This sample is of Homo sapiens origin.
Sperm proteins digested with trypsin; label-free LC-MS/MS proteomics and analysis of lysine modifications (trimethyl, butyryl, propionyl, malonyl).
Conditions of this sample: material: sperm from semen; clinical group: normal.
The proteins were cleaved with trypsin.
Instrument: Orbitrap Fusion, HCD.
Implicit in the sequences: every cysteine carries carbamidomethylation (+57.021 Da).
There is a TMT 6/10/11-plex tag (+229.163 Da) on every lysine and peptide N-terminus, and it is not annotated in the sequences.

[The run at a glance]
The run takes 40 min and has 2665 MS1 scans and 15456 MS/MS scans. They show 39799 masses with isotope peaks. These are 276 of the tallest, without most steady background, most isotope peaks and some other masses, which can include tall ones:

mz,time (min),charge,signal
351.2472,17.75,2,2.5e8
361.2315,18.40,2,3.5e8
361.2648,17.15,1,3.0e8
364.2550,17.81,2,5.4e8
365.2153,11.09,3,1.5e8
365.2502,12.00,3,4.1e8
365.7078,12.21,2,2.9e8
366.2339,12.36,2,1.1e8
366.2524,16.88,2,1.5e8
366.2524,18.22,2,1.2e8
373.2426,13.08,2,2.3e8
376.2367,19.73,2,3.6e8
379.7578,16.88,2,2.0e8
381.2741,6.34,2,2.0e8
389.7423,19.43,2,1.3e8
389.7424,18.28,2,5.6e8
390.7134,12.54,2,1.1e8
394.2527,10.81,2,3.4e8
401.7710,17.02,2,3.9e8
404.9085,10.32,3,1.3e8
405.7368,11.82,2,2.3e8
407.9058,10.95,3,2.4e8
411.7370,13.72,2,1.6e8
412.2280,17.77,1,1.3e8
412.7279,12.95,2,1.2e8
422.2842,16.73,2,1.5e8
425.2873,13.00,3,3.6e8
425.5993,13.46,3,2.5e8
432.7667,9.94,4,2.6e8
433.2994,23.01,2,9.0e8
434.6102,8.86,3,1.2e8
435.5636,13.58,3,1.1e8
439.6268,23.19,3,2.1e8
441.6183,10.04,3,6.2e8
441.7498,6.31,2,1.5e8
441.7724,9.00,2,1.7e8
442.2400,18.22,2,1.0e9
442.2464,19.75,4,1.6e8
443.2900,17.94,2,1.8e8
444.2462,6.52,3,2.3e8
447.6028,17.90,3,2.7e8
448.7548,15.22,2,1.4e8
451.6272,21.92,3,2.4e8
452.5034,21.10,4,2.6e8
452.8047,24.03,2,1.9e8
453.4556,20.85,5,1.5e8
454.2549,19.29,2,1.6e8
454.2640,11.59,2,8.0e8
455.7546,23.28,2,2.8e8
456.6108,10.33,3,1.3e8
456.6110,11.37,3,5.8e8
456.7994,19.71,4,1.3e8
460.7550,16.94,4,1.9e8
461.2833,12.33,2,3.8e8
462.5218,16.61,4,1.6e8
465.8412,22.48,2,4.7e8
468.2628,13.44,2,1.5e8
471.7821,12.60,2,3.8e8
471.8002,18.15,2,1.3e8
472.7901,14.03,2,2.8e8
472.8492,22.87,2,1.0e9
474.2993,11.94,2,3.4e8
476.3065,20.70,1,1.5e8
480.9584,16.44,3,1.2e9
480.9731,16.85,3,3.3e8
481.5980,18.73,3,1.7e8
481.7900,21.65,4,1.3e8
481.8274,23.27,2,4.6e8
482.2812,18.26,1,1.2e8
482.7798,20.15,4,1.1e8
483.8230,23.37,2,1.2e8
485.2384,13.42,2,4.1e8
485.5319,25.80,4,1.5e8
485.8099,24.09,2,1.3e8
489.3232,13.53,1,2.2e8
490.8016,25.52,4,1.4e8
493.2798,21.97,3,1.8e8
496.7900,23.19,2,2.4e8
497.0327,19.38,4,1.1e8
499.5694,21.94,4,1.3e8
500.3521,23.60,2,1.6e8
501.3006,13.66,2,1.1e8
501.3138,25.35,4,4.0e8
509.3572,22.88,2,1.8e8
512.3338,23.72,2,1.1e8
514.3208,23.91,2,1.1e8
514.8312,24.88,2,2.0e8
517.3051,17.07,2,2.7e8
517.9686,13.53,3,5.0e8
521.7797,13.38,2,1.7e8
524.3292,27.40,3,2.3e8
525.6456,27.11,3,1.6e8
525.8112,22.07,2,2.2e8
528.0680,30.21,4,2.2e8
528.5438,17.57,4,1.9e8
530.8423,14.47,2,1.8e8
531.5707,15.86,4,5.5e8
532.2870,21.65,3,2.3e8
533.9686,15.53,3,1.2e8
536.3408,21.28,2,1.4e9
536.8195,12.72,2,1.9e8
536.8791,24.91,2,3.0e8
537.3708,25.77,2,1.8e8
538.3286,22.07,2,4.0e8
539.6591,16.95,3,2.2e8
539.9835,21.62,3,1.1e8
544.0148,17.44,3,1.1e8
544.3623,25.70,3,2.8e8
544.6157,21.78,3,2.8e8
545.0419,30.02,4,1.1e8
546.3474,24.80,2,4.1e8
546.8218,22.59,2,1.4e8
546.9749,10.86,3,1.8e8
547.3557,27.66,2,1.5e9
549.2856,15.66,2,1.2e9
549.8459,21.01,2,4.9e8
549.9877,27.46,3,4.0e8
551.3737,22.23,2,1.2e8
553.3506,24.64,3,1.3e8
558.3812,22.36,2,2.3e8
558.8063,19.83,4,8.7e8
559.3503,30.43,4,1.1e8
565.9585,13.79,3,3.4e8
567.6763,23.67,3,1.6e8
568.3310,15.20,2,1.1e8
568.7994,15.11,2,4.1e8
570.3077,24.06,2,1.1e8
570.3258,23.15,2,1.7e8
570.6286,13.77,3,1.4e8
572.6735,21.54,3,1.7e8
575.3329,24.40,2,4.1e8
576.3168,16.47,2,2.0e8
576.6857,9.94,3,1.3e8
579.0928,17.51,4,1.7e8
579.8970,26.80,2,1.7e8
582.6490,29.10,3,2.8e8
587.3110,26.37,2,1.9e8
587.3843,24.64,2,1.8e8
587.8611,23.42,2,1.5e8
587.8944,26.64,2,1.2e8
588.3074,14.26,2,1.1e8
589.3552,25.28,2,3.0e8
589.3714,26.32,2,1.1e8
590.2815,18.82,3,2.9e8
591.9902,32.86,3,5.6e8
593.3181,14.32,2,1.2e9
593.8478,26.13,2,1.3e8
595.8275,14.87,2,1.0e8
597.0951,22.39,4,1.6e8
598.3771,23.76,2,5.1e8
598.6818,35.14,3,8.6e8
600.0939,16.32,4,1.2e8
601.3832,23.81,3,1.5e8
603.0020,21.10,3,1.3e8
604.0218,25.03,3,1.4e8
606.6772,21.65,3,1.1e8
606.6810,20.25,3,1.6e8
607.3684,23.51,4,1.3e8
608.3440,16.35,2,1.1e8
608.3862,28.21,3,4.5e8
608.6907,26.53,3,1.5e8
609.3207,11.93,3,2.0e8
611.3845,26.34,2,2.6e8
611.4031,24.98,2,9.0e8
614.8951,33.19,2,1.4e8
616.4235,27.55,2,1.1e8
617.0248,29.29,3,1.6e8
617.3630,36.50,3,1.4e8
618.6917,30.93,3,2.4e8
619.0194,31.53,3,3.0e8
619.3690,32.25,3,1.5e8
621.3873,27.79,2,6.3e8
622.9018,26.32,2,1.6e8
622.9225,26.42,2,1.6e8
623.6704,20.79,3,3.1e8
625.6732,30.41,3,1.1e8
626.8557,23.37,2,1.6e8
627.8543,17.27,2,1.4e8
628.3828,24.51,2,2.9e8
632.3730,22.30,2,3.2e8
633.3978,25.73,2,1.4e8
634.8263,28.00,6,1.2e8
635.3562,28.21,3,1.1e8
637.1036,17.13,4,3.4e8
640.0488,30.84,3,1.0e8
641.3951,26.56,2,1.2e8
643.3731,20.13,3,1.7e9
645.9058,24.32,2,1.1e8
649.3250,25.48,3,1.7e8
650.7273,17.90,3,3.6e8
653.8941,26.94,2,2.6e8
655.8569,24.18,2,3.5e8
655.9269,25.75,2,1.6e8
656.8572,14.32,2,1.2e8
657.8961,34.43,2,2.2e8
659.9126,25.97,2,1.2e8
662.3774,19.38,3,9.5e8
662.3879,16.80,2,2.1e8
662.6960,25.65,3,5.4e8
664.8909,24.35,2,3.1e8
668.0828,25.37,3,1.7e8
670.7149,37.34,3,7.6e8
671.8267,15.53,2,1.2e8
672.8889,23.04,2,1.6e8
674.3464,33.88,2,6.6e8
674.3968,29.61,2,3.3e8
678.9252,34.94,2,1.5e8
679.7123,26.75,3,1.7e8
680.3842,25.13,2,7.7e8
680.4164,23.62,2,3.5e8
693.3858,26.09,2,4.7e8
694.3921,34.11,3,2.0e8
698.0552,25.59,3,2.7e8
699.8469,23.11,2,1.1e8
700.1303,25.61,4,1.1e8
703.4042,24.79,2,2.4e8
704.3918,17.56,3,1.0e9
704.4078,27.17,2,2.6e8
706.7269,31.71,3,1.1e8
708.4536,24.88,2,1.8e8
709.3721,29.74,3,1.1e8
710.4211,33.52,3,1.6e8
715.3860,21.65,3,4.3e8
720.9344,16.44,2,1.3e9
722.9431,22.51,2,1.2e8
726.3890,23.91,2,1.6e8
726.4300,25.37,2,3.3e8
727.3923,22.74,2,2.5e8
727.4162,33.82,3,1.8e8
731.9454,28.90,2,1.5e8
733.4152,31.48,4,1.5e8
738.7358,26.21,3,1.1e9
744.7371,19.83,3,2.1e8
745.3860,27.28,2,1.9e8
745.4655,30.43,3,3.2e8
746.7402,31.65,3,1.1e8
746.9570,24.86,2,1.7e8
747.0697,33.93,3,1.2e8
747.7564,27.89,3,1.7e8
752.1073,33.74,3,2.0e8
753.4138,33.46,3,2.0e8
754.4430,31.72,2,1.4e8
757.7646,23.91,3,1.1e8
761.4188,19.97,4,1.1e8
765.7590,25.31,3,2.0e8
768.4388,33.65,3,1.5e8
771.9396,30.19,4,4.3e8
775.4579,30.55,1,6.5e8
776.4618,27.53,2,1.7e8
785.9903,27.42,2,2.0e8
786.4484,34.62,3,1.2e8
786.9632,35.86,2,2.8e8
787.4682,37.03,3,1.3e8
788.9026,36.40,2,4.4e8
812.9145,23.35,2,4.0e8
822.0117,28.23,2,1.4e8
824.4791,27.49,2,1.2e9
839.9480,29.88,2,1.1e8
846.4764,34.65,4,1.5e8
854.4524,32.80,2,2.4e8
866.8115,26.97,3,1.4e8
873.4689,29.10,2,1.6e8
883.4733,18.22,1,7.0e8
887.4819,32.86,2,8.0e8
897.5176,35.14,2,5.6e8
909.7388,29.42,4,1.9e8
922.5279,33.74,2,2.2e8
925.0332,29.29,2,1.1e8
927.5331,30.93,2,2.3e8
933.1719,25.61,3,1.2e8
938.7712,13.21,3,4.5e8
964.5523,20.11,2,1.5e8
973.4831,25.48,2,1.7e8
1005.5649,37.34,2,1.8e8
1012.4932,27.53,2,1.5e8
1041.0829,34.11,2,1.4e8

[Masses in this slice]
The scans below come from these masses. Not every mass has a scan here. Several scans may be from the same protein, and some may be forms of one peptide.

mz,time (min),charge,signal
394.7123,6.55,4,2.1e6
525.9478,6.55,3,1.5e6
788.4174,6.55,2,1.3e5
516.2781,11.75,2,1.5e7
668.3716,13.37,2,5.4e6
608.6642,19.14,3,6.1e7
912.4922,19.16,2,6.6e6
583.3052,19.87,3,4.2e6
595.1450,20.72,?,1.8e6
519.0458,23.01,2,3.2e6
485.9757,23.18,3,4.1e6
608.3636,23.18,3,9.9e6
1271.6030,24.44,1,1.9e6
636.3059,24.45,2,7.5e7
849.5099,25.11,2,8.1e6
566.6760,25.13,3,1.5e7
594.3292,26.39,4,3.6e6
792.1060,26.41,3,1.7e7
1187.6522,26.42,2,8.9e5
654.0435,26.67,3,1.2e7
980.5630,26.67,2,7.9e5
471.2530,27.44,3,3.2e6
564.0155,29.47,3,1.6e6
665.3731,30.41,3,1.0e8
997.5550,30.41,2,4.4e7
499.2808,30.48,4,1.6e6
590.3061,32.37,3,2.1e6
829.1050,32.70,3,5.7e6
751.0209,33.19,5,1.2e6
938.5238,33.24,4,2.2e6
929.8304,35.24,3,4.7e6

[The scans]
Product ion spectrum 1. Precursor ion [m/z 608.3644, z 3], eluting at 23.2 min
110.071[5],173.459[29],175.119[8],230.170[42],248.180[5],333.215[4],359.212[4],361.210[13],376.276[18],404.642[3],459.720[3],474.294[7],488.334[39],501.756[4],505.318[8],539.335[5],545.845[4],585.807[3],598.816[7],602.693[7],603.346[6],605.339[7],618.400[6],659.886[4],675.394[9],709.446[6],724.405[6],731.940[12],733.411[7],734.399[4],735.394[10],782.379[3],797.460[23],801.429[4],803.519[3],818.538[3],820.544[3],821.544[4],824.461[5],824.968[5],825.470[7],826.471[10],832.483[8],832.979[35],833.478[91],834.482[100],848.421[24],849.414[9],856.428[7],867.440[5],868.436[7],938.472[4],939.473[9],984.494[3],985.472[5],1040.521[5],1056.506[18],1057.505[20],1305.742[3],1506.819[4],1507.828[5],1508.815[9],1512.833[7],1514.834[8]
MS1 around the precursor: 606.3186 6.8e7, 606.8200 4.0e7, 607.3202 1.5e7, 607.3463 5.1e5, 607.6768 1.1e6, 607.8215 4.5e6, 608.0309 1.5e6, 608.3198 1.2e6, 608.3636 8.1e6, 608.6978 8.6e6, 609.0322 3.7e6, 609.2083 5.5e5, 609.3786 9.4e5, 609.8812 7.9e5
Matched peaks:
376.276 → y1
505.318 → y2
618.400 → y3
488.334 → y4²⁺
545.845 → y5²⁺
675.394 → y7²⁺
731.940 → y8²⁺
361.210 → b1
474.294 → b2
605.339 → b3
848.421 → b5
603.346 → b6²⁺
659.886 → b7²⁺
724.405 → b8²⁺
333.215 → a1
602.693 → precursor-NH3³⁺
230.170 → cleaved tag
Peptide call: MIMQDKLEK
Assignment confidence: 99%
From: Heat shock 70 kDa protein 4L (HSPA4L, O95757) (or a close relative)

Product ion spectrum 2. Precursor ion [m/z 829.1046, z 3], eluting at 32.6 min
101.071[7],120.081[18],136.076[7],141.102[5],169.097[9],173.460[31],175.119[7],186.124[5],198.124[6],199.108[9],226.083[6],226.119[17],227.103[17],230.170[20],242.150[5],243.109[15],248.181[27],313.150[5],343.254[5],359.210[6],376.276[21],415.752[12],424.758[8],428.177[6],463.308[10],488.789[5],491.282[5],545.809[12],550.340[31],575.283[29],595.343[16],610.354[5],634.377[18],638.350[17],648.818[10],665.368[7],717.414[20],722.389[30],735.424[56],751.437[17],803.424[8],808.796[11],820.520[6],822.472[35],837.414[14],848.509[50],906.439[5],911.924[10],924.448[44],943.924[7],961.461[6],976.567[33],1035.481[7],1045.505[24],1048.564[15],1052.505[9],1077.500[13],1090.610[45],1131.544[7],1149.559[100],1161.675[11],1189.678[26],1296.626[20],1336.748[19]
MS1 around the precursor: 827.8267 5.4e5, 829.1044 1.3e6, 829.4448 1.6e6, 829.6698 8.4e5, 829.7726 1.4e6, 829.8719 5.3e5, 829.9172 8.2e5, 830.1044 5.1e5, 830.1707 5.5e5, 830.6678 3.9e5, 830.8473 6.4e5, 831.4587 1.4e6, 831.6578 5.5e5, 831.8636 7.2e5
Matched peaks:
376.276 → y1
463.308 → y2
550.340 → y3
665.368 → y4
722.389 → y5
837.414 → y6
924.448 → y7
1052.505 → y8
1149.559 → y9
575.283 → y9²⁺
1296.626 → y10
648.818 → y10²⁺
343.254 → b1
634.377 → b4
735.424 → b5
848.509 → b6
976.567 → b7
1090.610 → b8
1189.678 → b9
1336.748 → b10
906.439 → y7-H2O
1035.481 → y8-NH3
1131.544 → y9-H2O
717.414 → b5-H2O
198.124 → int. PQ-CO
226.119 → int. PQ
242.150 → int. IQ
243.109 → int. QN
313.150 → int. PQS
428.177 → int. PQSD
101.071 → immonium Q
120.081 → immonium F
230.170 → cleaved tag
Peptide call: IGSFTIQNVFPQSDGDSSK
Assignment confidence: 99%
From: Heat shock 70 kDa protein 4L (HSPA4L, O95757)

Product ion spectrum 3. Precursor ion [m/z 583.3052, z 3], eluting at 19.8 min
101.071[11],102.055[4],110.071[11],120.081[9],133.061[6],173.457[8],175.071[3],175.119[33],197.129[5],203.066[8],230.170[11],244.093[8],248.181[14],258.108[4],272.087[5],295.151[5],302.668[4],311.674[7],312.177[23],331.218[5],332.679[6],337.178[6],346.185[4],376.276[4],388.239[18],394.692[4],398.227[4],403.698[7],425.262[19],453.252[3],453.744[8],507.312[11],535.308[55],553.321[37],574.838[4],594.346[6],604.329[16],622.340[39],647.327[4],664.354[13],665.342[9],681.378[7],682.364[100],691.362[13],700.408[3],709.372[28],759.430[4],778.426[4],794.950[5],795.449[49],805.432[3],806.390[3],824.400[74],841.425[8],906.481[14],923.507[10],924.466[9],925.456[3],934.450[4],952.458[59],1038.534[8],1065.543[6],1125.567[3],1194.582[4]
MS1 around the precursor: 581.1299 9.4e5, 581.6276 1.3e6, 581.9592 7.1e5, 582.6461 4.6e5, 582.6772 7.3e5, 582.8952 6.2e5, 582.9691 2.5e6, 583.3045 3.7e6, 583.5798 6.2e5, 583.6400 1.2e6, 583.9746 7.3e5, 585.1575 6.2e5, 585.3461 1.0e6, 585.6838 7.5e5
Matched peaks: no assignments
Peptide call: unidentified

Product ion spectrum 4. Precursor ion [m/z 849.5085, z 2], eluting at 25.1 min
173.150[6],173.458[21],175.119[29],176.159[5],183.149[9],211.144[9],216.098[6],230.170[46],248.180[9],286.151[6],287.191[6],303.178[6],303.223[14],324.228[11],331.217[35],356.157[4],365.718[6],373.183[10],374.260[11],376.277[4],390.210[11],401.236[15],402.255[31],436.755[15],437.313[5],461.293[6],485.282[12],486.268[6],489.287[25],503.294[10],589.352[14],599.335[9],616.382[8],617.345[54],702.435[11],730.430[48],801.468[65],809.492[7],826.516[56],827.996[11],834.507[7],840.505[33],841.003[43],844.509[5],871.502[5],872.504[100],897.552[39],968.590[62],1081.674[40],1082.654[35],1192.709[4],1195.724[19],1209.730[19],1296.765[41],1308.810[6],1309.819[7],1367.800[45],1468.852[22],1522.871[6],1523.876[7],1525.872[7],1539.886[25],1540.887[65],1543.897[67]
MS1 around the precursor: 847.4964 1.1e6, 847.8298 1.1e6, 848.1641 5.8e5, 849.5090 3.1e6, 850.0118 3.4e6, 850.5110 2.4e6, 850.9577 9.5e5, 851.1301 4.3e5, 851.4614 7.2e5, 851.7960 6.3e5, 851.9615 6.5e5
Matched peaks:
175.119 → y1
303.178 → y2
390.210 → y3
503.294 → y4
616.382 → y5
826.516 → y7
897.552 → y8
968.590 → y9
1081.674 → y10
1209.730 → y11
1296.765 → y12
1367.800 → y13
331.217 → b1
402.255 → b2
489.287 → b3
617.345 → b4
730.430 → b5
801.468 → b6
872.504 → b7
1195.724 → b10
1308.810 → b11
286.151 → y2-NH3
373.183 → y3-NH3
485.282 → y4-H2O
486.268 → y4-NH3
809.492 → y7-NH3
1192.709 → y11-NH3
599.335 → b4-H2O
303.223 → a1
374.260 → a2
461.293 → a3
589.352 → a4
702.435 → a5
844.509 → a7
840.505 → precursor-H2O²⁺
841.003 → precursor-NH3²⁺
183.149 → int. PI-CO
211.144 → int. PI
216.098 → int. SQ
324.228 → int. PII
437.313 → int. PIII
230.170 → cleaved tag
1309.819 → b11+i
Peptide call: TASQLAAPIIISQR
Assignment confidence: 99%
From: Isoform 3 of Testis-expressed basic protein 1 (TSBP1, Q5SRN2-3)

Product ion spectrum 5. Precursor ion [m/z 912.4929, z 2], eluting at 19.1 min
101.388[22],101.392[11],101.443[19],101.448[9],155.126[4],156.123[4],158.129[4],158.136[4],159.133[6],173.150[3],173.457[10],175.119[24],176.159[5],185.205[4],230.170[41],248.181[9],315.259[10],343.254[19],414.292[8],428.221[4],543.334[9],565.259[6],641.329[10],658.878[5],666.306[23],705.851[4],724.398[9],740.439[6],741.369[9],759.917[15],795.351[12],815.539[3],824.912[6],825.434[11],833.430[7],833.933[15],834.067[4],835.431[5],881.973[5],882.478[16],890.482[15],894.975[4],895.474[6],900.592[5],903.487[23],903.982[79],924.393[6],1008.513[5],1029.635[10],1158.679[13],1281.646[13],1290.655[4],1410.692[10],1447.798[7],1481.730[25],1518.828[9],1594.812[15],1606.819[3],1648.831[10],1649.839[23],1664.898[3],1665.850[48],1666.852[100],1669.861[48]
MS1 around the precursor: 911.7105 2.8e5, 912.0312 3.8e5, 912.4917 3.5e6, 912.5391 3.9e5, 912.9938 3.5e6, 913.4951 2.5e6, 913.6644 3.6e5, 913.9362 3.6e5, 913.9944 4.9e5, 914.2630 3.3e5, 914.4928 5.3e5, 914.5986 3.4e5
Matched peaks:
175.119 → y1
565.259 → y5
666.306 → y6
795.351 → y7
924.393 → y8
1281.646 → y9
641.329 → y9²⁺
1410.692 → y10
705.851 → y10²⁺
1481.730 → y11
741.369 → y11²⁺
343.254 → b1
414.292 → b2
543.334 → b3
900.592 → b4
1029.635 → b5
1158.679 → b6
658.878 → b8²⁺
1447.798 → b9
724.398 → b9²⁺
1518.828 → b10
759.917 → b10²⁺
825.434 → b11²⁺
315.259 → a1
903.487 → precursor-H2O²⁺
903.982 → precursor-NH3²⁺
230.170 → cleaved tag
Peptide call: LAEKEETGMAMR
Assignment confidence: 99%
From: Protein-glutamine gamma-glutamyltransferase 2 (TGM2, P21980)

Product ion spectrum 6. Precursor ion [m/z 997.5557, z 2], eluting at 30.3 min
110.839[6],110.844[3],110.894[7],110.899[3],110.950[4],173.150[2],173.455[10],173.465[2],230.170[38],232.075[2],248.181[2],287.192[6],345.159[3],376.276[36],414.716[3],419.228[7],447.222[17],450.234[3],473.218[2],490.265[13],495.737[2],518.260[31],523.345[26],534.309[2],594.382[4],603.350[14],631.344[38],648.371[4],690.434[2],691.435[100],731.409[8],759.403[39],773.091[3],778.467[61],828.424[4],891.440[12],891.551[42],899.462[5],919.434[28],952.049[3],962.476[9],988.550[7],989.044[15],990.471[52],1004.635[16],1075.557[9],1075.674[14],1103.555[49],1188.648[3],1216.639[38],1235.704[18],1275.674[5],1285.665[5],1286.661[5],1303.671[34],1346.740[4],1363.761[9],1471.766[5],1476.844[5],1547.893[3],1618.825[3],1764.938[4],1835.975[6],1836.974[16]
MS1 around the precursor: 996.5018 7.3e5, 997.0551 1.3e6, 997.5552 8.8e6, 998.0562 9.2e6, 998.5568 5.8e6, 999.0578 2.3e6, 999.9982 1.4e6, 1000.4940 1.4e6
Matched peaks:
376.276 → y1
523.345 → y2
594.382 → y3
691.435 → y4
778.467 → y5
891.551 → y6
1004.635 → y7
1075.674 → y8
1235.704 → y9
1363.761 → y10
1476.844 → y11
1547.893 → y12
287.192 → b1
447.222 → b2
518.260 → b3
631.344 → b4
759.403 → b5
919.434 → b6
990.471 → b7
1103.555 → b8
1216.639 → b9
1303.671 → b10
1471.766 → b12
1618.825 → b13
1346.740 → y10-NH3
1285.665 → b10-H2O
419.228 → a2
490.265 → a3
603.350 → a4
731.409 → a5
891.440 → a6
962.476 → a7
1075.557 → a8
1188.648 → a9
1275.674 → a10
988.550 → precursor-H2O²⁺
989.044 → precursor-NH3²⁺
232.075 → int. CA
345.159 → int. CAL
473.218 → int. CALQ
230.170 → cleaved tag
1286.661 → b10-H2O+i
Peptide call: GCALQCAILSPAFK
Assignment confidence: 99%
From: Heat shock 70 kDa protein 4L (HSPA4L, O95757) (or a close relative)

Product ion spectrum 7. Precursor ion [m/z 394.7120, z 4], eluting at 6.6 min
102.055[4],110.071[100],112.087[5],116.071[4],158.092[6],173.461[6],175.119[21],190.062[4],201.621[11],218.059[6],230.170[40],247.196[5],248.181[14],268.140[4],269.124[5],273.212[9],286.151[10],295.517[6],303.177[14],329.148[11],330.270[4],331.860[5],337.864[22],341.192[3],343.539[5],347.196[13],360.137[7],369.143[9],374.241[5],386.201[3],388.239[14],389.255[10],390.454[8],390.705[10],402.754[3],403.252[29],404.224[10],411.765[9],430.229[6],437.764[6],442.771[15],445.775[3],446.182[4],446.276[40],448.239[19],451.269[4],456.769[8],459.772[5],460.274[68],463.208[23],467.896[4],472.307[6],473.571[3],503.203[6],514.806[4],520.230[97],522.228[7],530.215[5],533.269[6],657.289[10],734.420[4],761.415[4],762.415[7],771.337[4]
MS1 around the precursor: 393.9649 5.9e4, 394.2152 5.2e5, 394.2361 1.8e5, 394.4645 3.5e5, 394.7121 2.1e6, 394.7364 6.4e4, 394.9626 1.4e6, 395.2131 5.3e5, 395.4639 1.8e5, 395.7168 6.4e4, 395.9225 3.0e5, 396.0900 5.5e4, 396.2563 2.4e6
Matched peaks:
175.119 → y1
303.177 → y2
463.208 → y3
520.230 → y4
657.289 → y5
329.148 → y5²⁺
771.337 → y6
448.239 → b1
403.252 → b2²⁺
460.274 → b3²⁺
158.092 → y1-NH3
286.151 → y2-NH3
446.182 → y3-NH3
503.203 → y4-NH3
451.269 → b3-H2O²⁺
390.454 → precursor-NH3⁴⁺
218.059 → int. GC
472.307 → int. KN
110.071 → immonium H
112.087 → immonium R-NH3
230.170 → cleaved tag
390.705 → precursor-NH3⁴⁺+i
Peptide call: W[Dioxidation]KNHGCQR
Assignment confidence: 90%
From: Protein-glutamine gamma-glutamyltransferase 2 (TGM2, P21980)

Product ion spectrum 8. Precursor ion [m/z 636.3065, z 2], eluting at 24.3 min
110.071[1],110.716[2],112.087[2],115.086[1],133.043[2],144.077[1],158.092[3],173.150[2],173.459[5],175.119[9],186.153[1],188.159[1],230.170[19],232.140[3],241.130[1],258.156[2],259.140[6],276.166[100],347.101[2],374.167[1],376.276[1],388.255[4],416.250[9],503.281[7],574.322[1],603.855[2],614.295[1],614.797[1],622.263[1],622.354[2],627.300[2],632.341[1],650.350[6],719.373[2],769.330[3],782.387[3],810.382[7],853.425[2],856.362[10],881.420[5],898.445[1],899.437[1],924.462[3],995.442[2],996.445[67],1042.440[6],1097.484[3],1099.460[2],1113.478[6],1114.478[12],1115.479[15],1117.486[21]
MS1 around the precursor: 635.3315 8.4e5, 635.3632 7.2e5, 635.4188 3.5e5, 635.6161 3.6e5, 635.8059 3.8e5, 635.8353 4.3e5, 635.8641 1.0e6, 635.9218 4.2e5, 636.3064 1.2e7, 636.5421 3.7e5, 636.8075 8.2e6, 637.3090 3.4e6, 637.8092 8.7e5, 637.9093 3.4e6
Matched peaks:
175.119 → y1
276.166 → y2
622.263 → y5
769.330 → y6
856.362 → y7
416.250 → b1
503.281 → b2
650.350 → b3
810.382 → b4
881.420 → b5
996.445 → b6
1097.484 → b7
158.092 → y1-NH3
258.156 → y2-H2O
259.140 → y2-NH3
374.167 → y3-NH3
632.341 → b3-H2O
388.255 → a1
622.354 → a3
782.387 → a4
853.425 → a5
627.300 → precursor-H2O²⁺
347.101 → int. CAD
112.087 → immonium R-NH3
133.043 → immonium C(cam)
230.170 → cleaved tag
Peptide call: WSFCADTR
Assignment confidence: 99%
From: Epididymal sperm-binding protein 1 (ELSPBP1, Q96BH3)

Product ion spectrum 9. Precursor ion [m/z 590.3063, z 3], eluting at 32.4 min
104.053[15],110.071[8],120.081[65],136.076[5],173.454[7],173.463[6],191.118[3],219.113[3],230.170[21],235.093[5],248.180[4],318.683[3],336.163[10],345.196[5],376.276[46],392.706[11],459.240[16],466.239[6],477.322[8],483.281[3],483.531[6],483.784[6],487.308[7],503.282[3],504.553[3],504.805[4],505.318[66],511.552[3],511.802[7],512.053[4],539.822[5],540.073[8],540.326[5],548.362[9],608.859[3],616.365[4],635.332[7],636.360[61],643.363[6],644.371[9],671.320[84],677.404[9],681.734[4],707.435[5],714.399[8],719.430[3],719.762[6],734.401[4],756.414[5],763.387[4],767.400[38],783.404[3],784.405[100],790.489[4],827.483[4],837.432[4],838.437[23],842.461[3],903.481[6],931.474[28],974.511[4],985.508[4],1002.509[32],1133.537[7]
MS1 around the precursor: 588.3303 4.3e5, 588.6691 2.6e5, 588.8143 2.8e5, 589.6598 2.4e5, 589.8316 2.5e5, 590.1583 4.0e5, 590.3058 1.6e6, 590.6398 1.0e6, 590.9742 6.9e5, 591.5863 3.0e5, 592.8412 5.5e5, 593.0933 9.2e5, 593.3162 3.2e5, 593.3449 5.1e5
Matched peaks:
376.276 → y1
505.318 → y2
636.360 → y3
318.683 → y3²⁺
767.400 → y4
838.437 → y5
985.508 → y6
345.196 → b1
459.240 → b2
671.320 → b4
784.405 → b5
931.474 → b6
1002.509 → b7
487.308 → y2-H2O
756.414 → a5
903.481 → a6
974.511 → a7
191.118 → int. FA-CO
219.113 → int. FA
104.053 → immonium M
120.081 → immonium F
230.170 → cleaved tag
Peptide call: DNPDLFAMMEK
Assignment confidence: 99%
From: WD repeat-containing protein 35 (WDR35, Q9P2L0)

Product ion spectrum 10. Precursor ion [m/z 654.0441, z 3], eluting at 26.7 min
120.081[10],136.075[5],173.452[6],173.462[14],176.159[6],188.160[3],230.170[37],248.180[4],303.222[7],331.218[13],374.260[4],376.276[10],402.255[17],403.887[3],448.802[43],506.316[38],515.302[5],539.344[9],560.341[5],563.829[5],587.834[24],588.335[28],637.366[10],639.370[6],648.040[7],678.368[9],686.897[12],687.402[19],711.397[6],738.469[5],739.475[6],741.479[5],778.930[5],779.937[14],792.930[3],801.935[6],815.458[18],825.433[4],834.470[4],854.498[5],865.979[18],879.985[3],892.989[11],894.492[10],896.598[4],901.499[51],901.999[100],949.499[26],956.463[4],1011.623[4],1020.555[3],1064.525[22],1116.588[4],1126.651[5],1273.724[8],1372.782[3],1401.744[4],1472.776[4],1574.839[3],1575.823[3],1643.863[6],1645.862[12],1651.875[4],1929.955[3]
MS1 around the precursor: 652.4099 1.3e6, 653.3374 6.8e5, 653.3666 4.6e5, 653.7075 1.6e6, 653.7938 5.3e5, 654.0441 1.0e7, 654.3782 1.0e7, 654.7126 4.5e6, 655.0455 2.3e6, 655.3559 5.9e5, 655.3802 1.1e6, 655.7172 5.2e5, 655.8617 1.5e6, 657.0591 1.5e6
Matched peaks:
376.276 → y1
539.344 → y2
896.598 → y3
448.802 → y3²⁺
1011.623 → y4
506.316 → y4²⁺
1126.651 → y5
563.829 → y5²⁺
1273.724 → y6
637.366 → y6²⁺
1372.782 → y7
686.897 → y7²⁺
779.937 → y8²⁺
815.458 → y9²⁺
331.218 → b1
402.255 → b2
588.335 → b3
687.402 → b4
834.470 → b5
949.499 → b6
1064.525 → b7
711.397 → b8²⁺
792.930 → b9²⁺
303.222 → a1
374.260 → a2
560.341 → a3
648.040 → precursor-H2O³⁺
120.081 → immonium F
136.075 → immonium Y
230.170 → cleaved tag
Peptide call: TAWVFDDKYK
Assignment confidence: 99%
From: Eukaryotic translation initiation factor 2 subunit 1 (EIF2S1, P05198)

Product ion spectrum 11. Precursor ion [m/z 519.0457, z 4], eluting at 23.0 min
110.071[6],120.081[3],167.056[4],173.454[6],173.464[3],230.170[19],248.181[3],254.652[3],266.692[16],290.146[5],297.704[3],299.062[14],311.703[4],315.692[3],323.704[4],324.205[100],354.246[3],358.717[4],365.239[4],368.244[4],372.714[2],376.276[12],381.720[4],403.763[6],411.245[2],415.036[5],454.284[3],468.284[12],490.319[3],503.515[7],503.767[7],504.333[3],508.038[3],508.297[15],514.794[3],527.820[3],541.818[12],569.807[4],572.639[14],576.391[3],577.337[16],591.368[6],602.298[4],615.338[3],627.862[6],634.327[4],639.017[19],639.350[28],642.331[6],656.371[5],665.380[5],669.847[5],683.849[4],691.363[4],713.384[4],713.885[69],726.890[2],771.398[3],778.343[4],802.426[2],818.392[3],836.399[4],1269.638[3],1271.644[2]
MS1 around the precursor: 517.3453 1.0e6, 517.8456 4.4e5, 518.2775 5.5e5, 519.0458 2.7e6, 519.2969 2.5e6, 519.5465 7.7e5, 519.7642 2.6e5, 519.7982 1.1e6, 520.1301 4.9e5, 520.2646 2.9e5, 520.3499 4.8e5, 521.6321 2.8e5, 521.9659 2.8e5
Matched peaks: no assignments
Peptide call: no confident match

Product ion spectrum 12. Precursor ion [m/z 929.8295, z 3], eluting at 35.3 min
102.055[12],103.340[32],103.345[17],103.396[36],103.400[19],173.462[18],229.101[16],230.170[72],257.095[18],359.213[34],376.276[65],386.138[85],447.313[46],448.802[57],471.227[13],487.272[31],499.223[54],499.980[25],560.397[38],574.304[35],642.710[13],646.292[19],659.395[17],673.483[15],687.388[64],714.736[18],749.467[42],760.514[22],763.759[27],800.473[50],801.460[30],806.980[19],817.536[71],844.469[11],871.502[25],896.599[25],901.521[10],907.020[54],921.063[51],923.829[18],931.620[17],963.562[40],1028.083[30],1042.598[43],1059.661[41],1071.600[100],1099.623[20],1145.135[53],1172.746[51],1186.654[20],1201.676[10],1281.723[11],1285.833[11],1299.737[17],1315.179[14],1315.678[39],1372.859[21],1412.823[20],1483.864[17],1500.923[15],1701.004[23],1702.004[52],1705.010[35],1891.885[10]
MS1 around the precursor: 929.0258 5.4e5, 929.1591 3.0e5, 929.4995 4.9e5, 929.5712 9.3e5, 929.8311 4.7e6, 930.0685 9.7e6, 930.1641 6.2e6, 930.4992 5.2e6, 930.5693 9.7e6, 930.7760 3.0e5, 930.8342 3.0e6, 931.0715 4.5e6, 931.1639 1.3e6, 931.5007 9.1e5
Matched peaks: no assignments
Peptide call: none found

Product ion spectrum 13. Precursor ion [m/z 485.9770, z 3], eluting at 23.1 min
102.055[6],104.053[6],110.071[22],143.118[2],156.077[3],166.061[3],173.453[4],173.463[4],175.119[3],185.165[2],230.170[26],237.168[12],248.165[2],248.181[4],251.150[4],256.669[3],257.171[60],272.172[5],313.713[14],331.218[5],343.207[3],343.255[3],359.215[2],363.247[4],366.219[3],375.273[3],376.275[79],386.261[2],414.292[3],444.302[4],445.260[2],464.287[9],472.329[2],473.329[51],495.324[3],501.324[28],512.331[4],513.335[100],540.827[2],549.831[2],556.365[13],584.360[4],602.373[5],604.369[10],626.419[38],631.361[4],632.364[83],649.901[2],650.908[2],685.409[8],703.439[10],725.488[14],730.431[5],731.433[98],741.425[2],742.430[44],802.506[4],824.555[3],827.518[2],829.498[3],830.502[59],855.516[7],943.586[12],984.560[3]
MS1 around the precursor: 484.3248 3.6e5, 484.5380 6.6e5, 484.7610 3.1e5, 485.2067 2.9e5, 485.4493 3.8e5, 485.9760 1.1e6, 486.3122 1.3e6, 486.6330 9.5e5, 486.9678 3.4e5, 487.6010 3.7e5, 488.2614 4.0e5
Matched peaks:
376.275 → y1
513.335 → y2
257.171 → y2²⁺
626.419 → y3
313.713 → y3²⁺
725.488 → y4
363.247 → y4²⁺
824.555 → y5
331.218 → b1
444.302 → b2
501.324 → b3
632.364 → b4
731.433 → b5
830.502 → b6
943.586 → b7
540.827 → b8²⁺
495.324 → y2-H2O
473.329 → a3
604.369 → a4
703.439 → a5
802.506 → a6
251.150 → int. IH
104.053 → immonium M
110.071 → immonium H
230.170 → cleaved tag
Peptide call: TIGMVVIHK
Assignment confidence: 99%
From: N(4)-(beta-N-acetylglucosaminyl)-L-asparaginase (AGA, P20933)

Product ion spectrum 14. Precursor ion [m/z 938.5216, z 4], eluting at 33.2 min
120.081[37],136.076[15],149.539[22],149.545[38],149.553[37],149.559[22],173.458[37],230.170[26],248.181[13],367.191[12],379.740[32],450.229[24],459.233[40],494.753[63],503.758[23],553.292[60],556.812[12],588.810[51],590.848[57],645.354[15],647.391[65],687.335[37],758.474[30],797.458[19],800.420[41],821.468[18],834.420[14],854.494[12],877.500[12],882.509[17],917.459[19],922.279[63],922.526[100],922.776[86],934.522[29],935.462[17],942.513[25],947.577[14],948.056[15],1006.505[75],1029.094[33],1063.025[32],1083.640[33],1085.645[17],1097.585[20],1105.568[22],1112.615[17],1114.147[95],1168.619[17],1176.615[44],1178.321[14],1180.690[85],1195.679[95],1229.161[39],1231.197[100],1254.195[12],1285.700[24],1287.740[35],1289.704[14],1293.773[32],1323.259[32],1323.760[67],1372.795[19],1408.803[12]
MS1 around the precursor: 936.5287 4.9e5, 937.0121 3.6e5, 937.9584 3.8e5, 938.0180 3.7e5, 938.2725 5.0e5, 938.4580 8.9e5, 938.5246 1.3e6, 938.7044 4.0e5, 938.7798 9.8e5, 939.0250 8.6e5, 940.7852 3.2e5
Matched peaks:
758.474 → y4
379.740 → y4²⁺
1083.640 → y7
1180.690 → y8
590.848 → y8²⁺
1293.773 → y9
647.391 → y9²⁺
1408.803 → y10
1029.094 → y13²⁺
1085.645 → y14²⁺
1114.147 → y15²⁺
1195.679 → y16²⁺
797.458 → y16³⁺
1231.197 → y17²⁺
1287.740 → y18²⁺
1323.259 → y19²⁺
882.509 → y19³⁺
1372.795 → y20²⁺
834.420 → b5
1006.505 → b7
1105.568 → b8
1176.615 → b9
1289.704 → b10
1229.161 → b18²⁺
1285.700 → b19²⁺
917.459 → b6-H2O
942.513 → b7-CH4SO
1112.615 → b9-CH4SO
922.279 → precursor-CH4SO⁴⁺
136.076 → immonium Y
230.170 → cleaved tag
922.526 → precursor-CH4SO⁴⁺+i
922.776 → precursor-CH4SO⁴⁺+2i
1323.760 → y19²⁺+i
Peptide call: LM[Oxidation]NETTAVALAYGIYKQDLPPLDEKPR as its M+1 isotope
Assignment confidence: 99%
From: Heat shock 70 kDa protein 4L (HSPA4L, O95757)

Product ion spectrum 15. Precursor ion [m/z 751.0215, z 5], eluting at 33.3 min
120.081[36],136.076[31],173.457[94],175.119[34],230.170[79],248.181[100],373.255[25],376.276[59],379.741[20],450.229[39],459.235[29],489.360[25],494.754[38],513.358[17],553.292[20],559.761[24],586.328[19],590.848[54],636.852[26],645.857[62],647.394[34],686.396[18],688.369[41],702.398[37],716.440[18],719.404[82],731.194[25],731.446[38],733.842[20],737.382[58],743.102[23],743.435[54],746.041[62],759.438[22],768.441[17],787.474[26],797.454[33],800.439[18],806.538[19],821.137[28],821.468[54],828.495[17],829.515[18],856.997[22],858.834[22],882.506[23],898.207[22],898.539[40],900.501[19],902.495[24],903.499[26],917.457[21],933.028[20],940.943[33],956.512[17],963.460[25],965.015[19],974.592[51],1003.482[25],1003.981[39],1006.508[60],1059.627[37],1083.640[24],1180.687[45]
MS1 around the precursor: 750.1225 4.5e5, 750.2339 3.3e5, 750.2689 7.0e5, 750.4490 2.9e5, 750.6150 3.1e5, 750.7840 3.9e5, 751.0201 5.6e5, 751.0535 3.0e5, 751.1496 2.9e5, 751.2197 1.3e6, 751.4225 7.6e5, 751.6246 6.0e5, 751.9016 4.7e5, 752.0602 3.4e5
Matched peaks:
175.119 → y1
379.741 → y4²⁺
1083.640 → y7
1180.687 → y8
590.848 → y8²⁺
647.394 → y9²⁺
686.396 → y13³⁺
743.102 → y15³⁺
797.454 → y16³⁺
821.137 → y17³⁺
858.834 → y18³⁺
882.506 → y19³⁺
1006.508 → b7
586.328 → b3-H2O
917.457 → b6-H2O
136.076 → immonium Y
230.170 → cleaved tag
743.435 → y15³⁺+i
821.468 → y17³⁺+i
Peptide call: LM[Oxidation]NETTAVALAYGIYKQDLPPLDEKPR as its M+1 isotope
Assignment confidence: 90%
From: Heat shock 70 kDa protein 4L (HSPA4L, O95757)

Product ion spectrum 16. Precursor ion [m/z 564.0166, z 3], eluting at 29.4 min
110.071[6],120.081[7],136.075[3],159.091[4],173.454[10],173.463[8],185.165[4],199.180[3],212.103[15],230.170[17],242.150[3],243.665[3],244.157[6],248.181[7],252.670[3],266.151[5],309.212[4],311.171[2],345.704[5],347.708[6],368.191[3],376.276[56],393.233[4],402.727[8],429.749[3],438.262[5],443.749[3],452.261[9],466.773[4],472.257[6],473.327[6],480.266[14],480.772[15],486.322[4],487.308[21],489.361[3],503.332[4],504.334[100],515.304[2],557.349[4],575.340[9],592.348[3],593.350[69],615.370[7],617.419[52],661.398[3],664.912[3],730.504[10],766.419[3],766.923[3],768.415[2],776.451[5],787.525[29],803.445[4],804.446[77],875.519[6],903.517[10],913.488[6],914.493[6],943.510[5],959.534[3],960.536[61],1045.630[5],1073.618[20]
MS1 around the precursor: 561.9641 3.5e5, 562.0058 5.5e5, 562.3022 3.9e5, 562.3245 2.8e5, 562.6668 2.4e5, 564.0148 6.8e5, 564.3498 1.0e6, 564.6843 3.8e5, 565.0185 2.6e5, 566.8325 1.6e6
Matched peaks:
376.276 → y1
504.334 → y2
252.670 → y2²⁺
617.419 → y3
309.212 → y3²⁺
730.504 → y4
787.525 → y5
393.233 → b1
480.266 → b2
593.350 → b3
804.446 → b5
903.517 → b6
960.536 → b7
1073.618 → b8
486.322 → y2-H2O
487.308 → y2-NH3
244.157 → y2-NH3²⁺
575.340 → b3-H2O
943.510 → b7-NH3
776.451 → a5
875.519 → a6
1045.630 → a8
212.103 → int. PN
242.150 → int. IQ
311.171 → int. PNV
368.191 → int. PNVG
136.075 → immonium Y
230.170 → cleaved tag
Peptide call: YSLPNVGLIQK
Assignment confidence: 99%
From: WD repeat-containing protein 35 (WDR35, Q9P2L0)

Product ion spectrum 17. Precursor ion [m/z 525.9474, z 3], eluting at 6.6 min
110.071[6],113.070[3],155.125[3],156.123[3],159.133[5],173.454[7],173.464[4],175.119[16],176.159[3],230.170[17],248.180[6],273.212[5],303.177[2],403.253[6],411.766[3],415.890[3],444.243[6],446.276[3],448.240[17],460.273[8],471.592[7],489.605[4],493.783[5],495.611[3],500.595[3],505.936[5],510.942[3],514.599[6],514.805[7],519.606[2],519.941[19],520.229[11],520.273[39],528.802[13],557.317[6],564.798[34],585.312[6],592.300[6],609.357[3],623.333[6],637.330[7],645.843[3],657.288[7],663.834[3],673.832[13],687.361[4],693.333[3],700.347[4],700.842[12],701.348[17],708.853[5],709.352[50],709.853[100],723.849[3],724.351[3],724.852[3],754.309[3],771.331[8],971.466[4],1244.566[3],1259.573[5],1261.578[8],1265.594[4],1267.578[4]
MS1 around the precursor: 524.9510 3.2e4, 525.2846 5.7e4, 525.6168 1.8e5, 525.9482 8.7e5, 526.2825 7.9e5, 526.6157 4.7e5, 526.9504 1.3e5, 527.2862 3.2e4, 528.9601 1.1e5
The same neutral mass as scan 7, in a different charge state and at about the same time. Shared peaks include scan 7's b1, b2²⁺, b3²⁺, y1, y2, y4, y5 and y6.
Matched peaks:
175.119 → y1
303.177 → y2
520.229 → y4
657.288 → y5
771.331 → y6
564.798 → y7²⁺
448.240 → b1
403.253 → b2²⁺
460.273 → b3²⁺
528.802 → b4²⁺
557.317 → b5²⁺
637.330 → b6²⁺
754.309 → y6-NH3
519.941 → precursor-H2O³⁺
520.273 → precursor-NH3³⁺
110.071 → immonium H
230.170 → cleaved tag
Peptide call: W[Dioxidation]KNHGCQR
Assignment confidence: 90%
From: Protein-glutamine gamma-glutamyltransferase 2 (TGM2, P21980)

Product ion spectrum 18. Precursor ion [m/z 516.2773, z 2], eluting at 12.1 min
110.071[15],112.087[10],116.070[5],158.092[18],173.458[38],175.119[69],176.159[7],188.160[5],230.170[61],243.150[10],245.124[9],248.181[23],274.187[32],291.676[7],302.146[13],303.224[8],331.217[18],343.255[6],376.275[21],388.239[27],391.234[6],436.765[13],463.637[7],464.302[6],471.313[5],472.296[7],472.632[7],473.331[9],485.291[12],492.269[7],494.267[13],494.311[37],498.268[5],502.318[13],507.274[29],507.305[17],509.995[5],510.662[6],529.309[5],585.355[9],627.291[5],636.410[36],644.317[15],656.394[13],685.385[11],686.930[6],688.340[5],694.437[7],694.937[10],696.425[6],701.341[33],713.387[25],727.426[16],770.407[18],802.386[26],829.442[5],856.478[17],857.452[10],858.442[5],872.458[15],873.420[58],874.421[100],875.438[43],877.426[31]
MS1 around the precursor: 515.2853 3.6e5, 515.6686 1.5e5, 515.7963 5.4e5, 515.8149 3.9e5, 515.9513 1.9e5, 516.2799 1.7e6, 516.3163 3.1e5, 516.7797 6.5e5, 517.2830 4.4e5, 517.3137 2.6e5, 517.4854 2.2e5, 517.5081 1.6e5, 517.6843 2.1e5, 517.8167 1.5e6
Matched peaks:
175.119 → y1
644.317 → y6
701.341 → y7
331.217 → b1
388.239 → b2
485.291 → b3
713.387 → b5
770.407 → b6
158.092 → y1-NH3
245.124 → y2-NH3
302.146 → y3-NH3
627.291 → y6-NH3
303.224 → a1
507.274 → precursor-H2O²⁺
112.087 → immonium R-NH3
230.170 → cleaved tag
Peptide call: TGPPMGSR
Assignment confidence: 99%
From: Eukaryotic translation initiation factor 4H (EIF4H, Q15056)

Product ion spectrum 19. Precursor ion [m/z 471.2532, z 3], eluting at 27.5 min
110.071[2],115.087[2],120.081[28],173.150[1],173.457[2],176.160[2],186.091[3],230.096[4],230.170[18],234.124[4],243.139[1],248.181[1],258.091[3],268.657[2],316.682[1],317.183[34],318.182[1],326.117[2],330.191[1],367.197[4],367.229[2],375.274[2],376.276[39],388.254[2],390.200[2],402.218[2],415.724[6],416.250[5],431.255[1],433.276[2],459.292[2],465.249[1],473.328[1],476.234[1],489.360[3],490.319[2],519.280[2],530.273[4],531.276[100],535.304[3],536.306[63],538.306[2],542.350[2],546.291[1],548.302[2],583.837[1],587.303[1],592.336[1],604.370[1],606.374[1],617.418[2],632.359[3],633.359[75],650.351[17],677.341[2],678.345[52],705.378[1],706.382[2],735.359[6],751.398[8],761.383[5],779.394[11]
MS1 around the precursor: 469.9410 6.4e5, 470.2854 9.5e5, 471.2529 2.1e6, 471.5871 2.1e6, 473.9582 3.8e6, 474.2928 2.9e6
Matched peaks:
376.276 → y1
536.306 → y2
268.657 → y2²⁺
633.359 → y3
317.183 → y3²⁺
416.250 → b1
531.276 → b2
678.345 → b3
779.394 → b4
519.280 → y2-NH3
761.383 → b4-H2O
388.254 → a1
650.351 → a3
751.398 → a4
465.249 → precursor-H2O³⁺
230.096 → int. PC-CO
258.091 → int. PC
120.081 → immonium F
230.170 → cleaved tag
Peptide call: WDFTPCK
Assignment confidence: 99%
From: V-type proton ATPase catalytic subunit A (ATP6V1A, P38606)

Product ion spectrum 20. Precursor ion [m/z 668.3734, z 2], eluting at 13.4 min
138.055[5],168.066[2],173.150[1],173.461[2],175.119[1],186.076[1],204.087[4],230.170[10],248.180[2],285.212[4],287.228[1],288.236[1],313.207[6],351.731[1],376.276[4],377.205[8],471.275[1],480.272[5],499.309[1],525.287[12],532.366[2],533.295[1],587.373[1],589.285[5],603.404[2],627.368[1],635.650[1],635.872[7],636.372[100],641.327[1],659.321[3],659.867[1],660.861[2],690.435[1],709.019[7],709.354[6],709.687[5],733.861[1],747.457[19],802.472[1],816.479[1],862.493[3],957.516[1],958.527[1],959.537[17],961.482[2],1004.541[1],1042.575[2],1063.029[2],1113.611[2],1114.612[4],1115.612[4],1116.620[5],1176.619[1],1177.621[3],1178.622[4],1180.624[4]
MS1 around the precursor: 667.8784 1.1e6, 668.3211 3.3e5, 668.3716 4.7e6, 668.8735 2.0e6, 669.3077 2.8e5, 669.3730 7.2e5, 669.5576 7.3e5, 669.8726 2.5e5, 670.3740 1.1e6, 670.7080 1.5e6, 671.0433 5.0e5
Matched peaks:
376.276 → y1
532.366 → y3
603.404 → y4
690.435 → y5
747.457 → y6
959.537 → y8
480.272 → y8²⁺
377.205 → b1
589.285 → b3
525.287 → b3-CH4SO
636.372 → precursor-CH4SO²⁺
230.170 → cleaved tag
Peptide call: M[Oxidation]PN[Deamidated]GSAGVK
Assignment confidence: 99%
From: Heat shock 70 kDa protein 4L (HSPA4L, O95757)

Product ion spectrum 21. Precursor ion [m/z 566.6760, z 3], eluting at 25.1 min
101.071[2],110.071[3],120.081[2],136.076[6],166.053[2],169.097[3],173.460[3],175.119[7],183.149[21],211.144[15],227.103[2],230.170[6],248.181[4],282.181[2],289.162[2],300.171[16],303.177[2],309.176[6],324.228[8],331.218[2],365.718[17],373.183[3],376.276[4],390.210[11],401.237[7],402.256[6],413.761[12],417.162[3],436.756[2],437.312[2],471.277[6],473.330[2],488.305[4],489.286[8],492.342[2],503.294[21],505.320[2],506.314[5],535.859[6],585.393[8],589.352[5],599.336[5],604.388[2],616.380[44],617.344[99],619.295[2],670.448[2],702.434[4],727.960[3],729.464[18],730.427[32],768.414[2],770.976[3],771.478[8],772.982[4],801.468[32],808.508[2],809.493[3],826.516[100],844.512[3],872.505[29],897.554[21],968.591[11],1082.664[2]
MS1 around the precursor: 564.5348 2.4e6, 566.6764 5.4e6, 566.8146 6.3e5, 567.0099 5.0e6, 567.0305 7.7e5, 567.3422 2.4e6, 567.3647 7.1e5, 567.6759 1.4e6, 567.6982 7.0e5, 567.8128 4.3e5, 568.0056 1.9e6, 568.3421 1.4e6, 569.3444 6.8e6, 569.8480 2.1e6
The same neutral mass as scan 4, at another charge and at about the same time. Shared peaks include scan 4's y1, y2, y3, y4, y5, y7, y8 and y9.
Matched peaks:
175.119 → y1
303.177 → y2
390.210 → y3
503.294 → y4
616.380 → y5
729.464 → y6
826.516 → y7
413.761 → y7²⁺
897.554 → y8
968.591 → y9
331.218 → b1
402.256 → b2
489.286 → b3
617.344 → b4
730.427 → b5
801.468 → b6
872.505 → b7
373.183 → y3-NH3
808.508 → y7-H2O
809.493 → y7-NH3
471.277 → b3-H2O
599.336 → b4-H2O
589.352 → a4
702.434 → a5
844.512 → a7
169.097 → int. AP
183.149 → int. PI-CO
211.144 → int. PI
282.181 → int. API
324.228 → int. PII
437.312 → int. PIII
101.071 → immonium Q
230.170 → cleaved tag
Peptide call: TASQLAAPIIISQR
Assignment confidence: 99%
From: Isoform 3 of Testis-expressed basic protein 1 (TSBP1, Q5SRN2-3)

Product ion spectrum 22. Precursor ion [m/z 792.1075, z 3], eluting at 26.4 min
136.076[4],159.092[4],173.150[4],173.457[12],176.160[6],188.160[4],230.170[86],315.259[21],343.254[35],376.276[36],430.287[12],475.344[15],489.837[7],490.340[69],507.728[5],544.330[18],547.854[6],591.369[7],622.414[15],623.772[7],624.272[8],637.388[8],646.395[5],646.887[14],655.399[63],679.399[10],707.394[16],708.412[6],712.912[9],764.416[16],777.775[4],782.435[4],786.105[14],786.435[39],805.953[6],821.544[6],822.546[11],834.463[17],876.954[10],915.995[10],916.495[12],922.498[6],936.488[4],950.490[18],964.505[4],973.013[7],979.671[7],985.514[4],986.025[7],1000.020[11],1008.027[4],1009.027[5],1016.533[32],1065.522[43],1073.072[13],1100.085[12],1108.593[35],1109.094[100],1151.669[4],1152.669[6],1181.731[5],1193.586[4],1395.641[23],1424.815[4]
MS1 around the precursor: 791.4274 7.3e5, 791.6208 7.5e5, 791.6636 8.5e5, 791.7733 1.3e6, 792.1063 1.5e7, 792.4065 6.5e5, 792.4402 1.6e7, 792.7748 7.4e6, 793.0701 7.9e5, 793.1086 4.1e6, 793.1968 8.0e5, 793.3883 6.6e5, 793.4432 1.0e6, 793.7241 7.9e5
Matched peaks:
376.276 → y1
475.344 → y2
622.414 → y3
979.671 → y4
490.340 → y4²⁺
547.854 → y5²⁺
1181.731 → y6
591.369 → y6²⁺
655.399 → y7²⁺
1424.815 → y8
712.912 → y8²⁺
805.953 → y9²⁺
834.463 → y10²⁺
915.995 → y11²⁺
973.013 → y12²⁺
1016.533 → y13²⁺
343.254 → b1
430.287 → b2
544.330 → b3
707.394 → b4
764.416 → b5
950.490 → b6
1065.522 → b7
1193.586 → b8
1395.641 → b10
876.954 → b11²⁺
1000.020 → b13²⁺
646.395 → y7-H2O²⁺
646.887 → y7-NH3²⁺
964.505 → y12-NH3²⁺
1008.027 → y13-NH3²⁺
315.259 → a1
679.399 → a4
922.498 → a6
786.105 → precursor-H2O³⁺
786.435 → precursor-NH3³⁺
136.076 → immonium Y
159.092 → immonium W
230.170 → cleaved tag
916.495 → y11²⁺+i
Peptide call: ISNYGWDQSDKFVK
Assignment confidence: 99%
From: Calcyclin-binding protein (CACYBP, Q9HB71)

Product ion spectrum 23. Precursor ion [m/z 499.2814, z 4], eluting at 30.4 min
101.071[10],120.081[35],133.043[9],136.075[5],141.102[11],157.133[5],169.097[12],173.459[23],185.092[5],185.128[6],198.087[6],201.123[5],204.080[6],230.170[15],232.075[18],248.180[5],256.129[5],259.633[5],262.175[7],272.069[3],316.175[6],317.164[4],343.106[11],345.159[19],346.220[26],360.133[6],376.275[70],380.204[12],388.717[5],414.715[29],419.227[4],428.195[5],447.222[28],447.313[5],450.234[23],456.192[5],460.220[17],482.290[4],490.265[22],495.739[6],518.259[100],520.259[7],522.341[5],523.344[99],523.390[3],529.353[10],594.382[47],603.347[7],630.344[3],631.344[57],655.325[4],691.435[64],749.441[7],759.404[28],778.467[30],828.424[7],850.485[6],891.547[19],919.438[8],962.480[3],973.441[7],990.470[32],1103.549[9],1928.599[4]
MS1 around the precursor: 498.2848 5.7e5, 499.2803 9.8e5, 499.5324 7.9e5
The same neutral mass as scan 6, in a different charge state and at about the same time. The peaks in common include that scan's b7, b8, y1, y2, y3, y4, y5 and y6.
Matched peaks:
376.275 → y1
523.344 → y2
262.175 → y2²⁺
594.382 → y3
691.435 → y4
346.220 → y4²⁺
778.467 → y5
891.547 → y6
447.222 → b2
518.259 → b3
631.344 → b4
759.404 → b5
919.438 → b6
990.470 → b7
1103.549 → b8
973.441 → b7-NH3
419.227 → a2
490.265 → a3
603.347 → a4
962.480 → a7
141.102 → int. PA-CO
157.133 → int. AL-CO
169.097 → int. PA
185.092 → int. SP
185.128 → int. AL
201.123 → int. LS
204.080 → int. CA-CO
232.075 → int. CA
256.129 → int. SPA
345.159 → int. CAL
360.133 → int. QCA
101.071 → immonium Q
120.081 → immonium F
133.043 → immonium C(cam)
230.170 → cleaved tag
Peptide call: GCALQCAILSPAFK
Assignment confidence: 99%
From: Heat shock 70 kDa protein 4L (HSPA4L, O95757) (or a close relative)

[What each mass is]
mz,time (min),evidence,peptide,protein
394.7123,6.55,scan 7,W[Dioxidation]KNHGCQR,TGM2
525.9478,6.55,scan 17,W[Dioxidation]KNHGCQR,TGM2
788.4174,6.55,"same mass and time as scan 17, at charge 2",W[Dioxidation]KNHGCQR,TGM2
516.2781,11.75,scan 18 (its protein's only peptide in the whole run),TGPPMGSR,EIF4H (rests on one peptide)
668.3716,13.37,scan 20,M[Oxidation]PN[Deamidated]GSAGVK,HSPA4L
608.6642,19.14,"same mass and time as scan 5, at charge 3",LAEKEETGMAMR,TGM2
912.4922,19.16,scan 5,LAEKEETGMAMR,TGM2
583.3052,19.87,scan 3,unassigned,-
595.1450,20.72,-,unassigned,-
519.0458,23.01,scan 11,unassigned,-
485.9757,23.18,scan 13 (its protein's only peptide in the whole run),TIGMVVIHK,AGA (rests on one peptide)
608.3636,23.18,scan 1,MIMQDKLEK,HSPA4L (or a close relative)
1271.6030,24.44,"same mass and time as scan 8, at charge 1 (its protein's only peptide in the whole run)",WSFCADTR,ELSPBP1 (rests on one peptide)
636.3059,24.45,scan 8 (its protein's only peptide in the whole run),WSFCADTR,ELSPBP1 (rests on one peptide)
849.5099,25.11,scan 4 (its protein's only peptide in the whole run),TASQLAAPIIISQR,TSBP1 (rests on one peptide)
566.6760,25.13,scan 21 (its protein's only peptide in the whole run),TASQLAAPIIISQR,TSBP1 (rests on one peptide)
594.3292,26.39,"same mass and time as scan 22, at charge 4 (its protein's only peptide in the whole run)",ISNYGWDQSDKFVK,CACYBP (rests on one peptide)
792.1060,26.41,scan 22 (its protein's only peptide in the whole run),ISNYGWDQSDKFVK,CACYBP (rests on one peptide)
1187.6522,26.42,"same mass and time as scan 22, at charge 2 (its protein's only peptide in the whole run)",ISNYGWDQSDKFVK,CACYBP (rests on one peptide)
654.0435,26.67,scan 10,TAWVFDDKYK,EIF2S1
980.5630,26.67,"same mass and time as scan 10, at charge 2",TAWVFDDKYK,EIF2S1
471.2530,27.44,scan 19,WDFTPCK,ATP6V1A
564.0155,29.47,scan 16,YSLPNVGLIQK,WDR35
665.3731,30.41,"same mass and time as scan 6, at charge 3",GCALQCAILSPAFK,HSPA4L (or a close relative)
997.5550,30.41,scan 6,GCALQCAILSPAFK,HSPA4L (or a close relative)
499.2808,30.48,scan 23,GCALQCAILSPAFK,HSPA4L (or a close relative)
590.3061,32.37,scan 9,DNPDLFAMMEK,WDR35
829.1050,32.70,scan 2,IGSFTIQNVFPQSDGDSSK,HSPA4L
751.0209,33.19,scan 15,LM[Oxidation]NETTAVALAYGIYKQDLPPLDEKPR as its M+1 isotope,HSPA4L
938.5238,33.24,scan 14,LM[Oxidation]NETTAVALAYGIYKQDLPPLDEKPR as its M+1 isotope,HSPA4L
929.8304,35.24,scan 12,unassigned,-

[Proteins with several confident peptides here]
- Scans 1, 2, 6, 14, 15, 20 and 23: 5 peptides of Heat shock 70 kDa protein 4L (HSPA4L, O95757). These scans cover residues 94-102, 170-196, 375-388, 459-477 and 607-615 of its 839 residues. 2 of the peptides could also come from a close relative.
- Scans 5, 7 and 17: 2 peptides of Protein-glutamine gamma-glutamyltransferase 2 (TGM2, P21980). These scans cover residues 264-271 and 465-476 of its 687 residues.
- Scans 9 and 16: 2 peptides of WD repeat-containing protein 35 (WDR35, Q9P2L0). These scans cover residues 529-539 and 604-614 of its 1181 residues.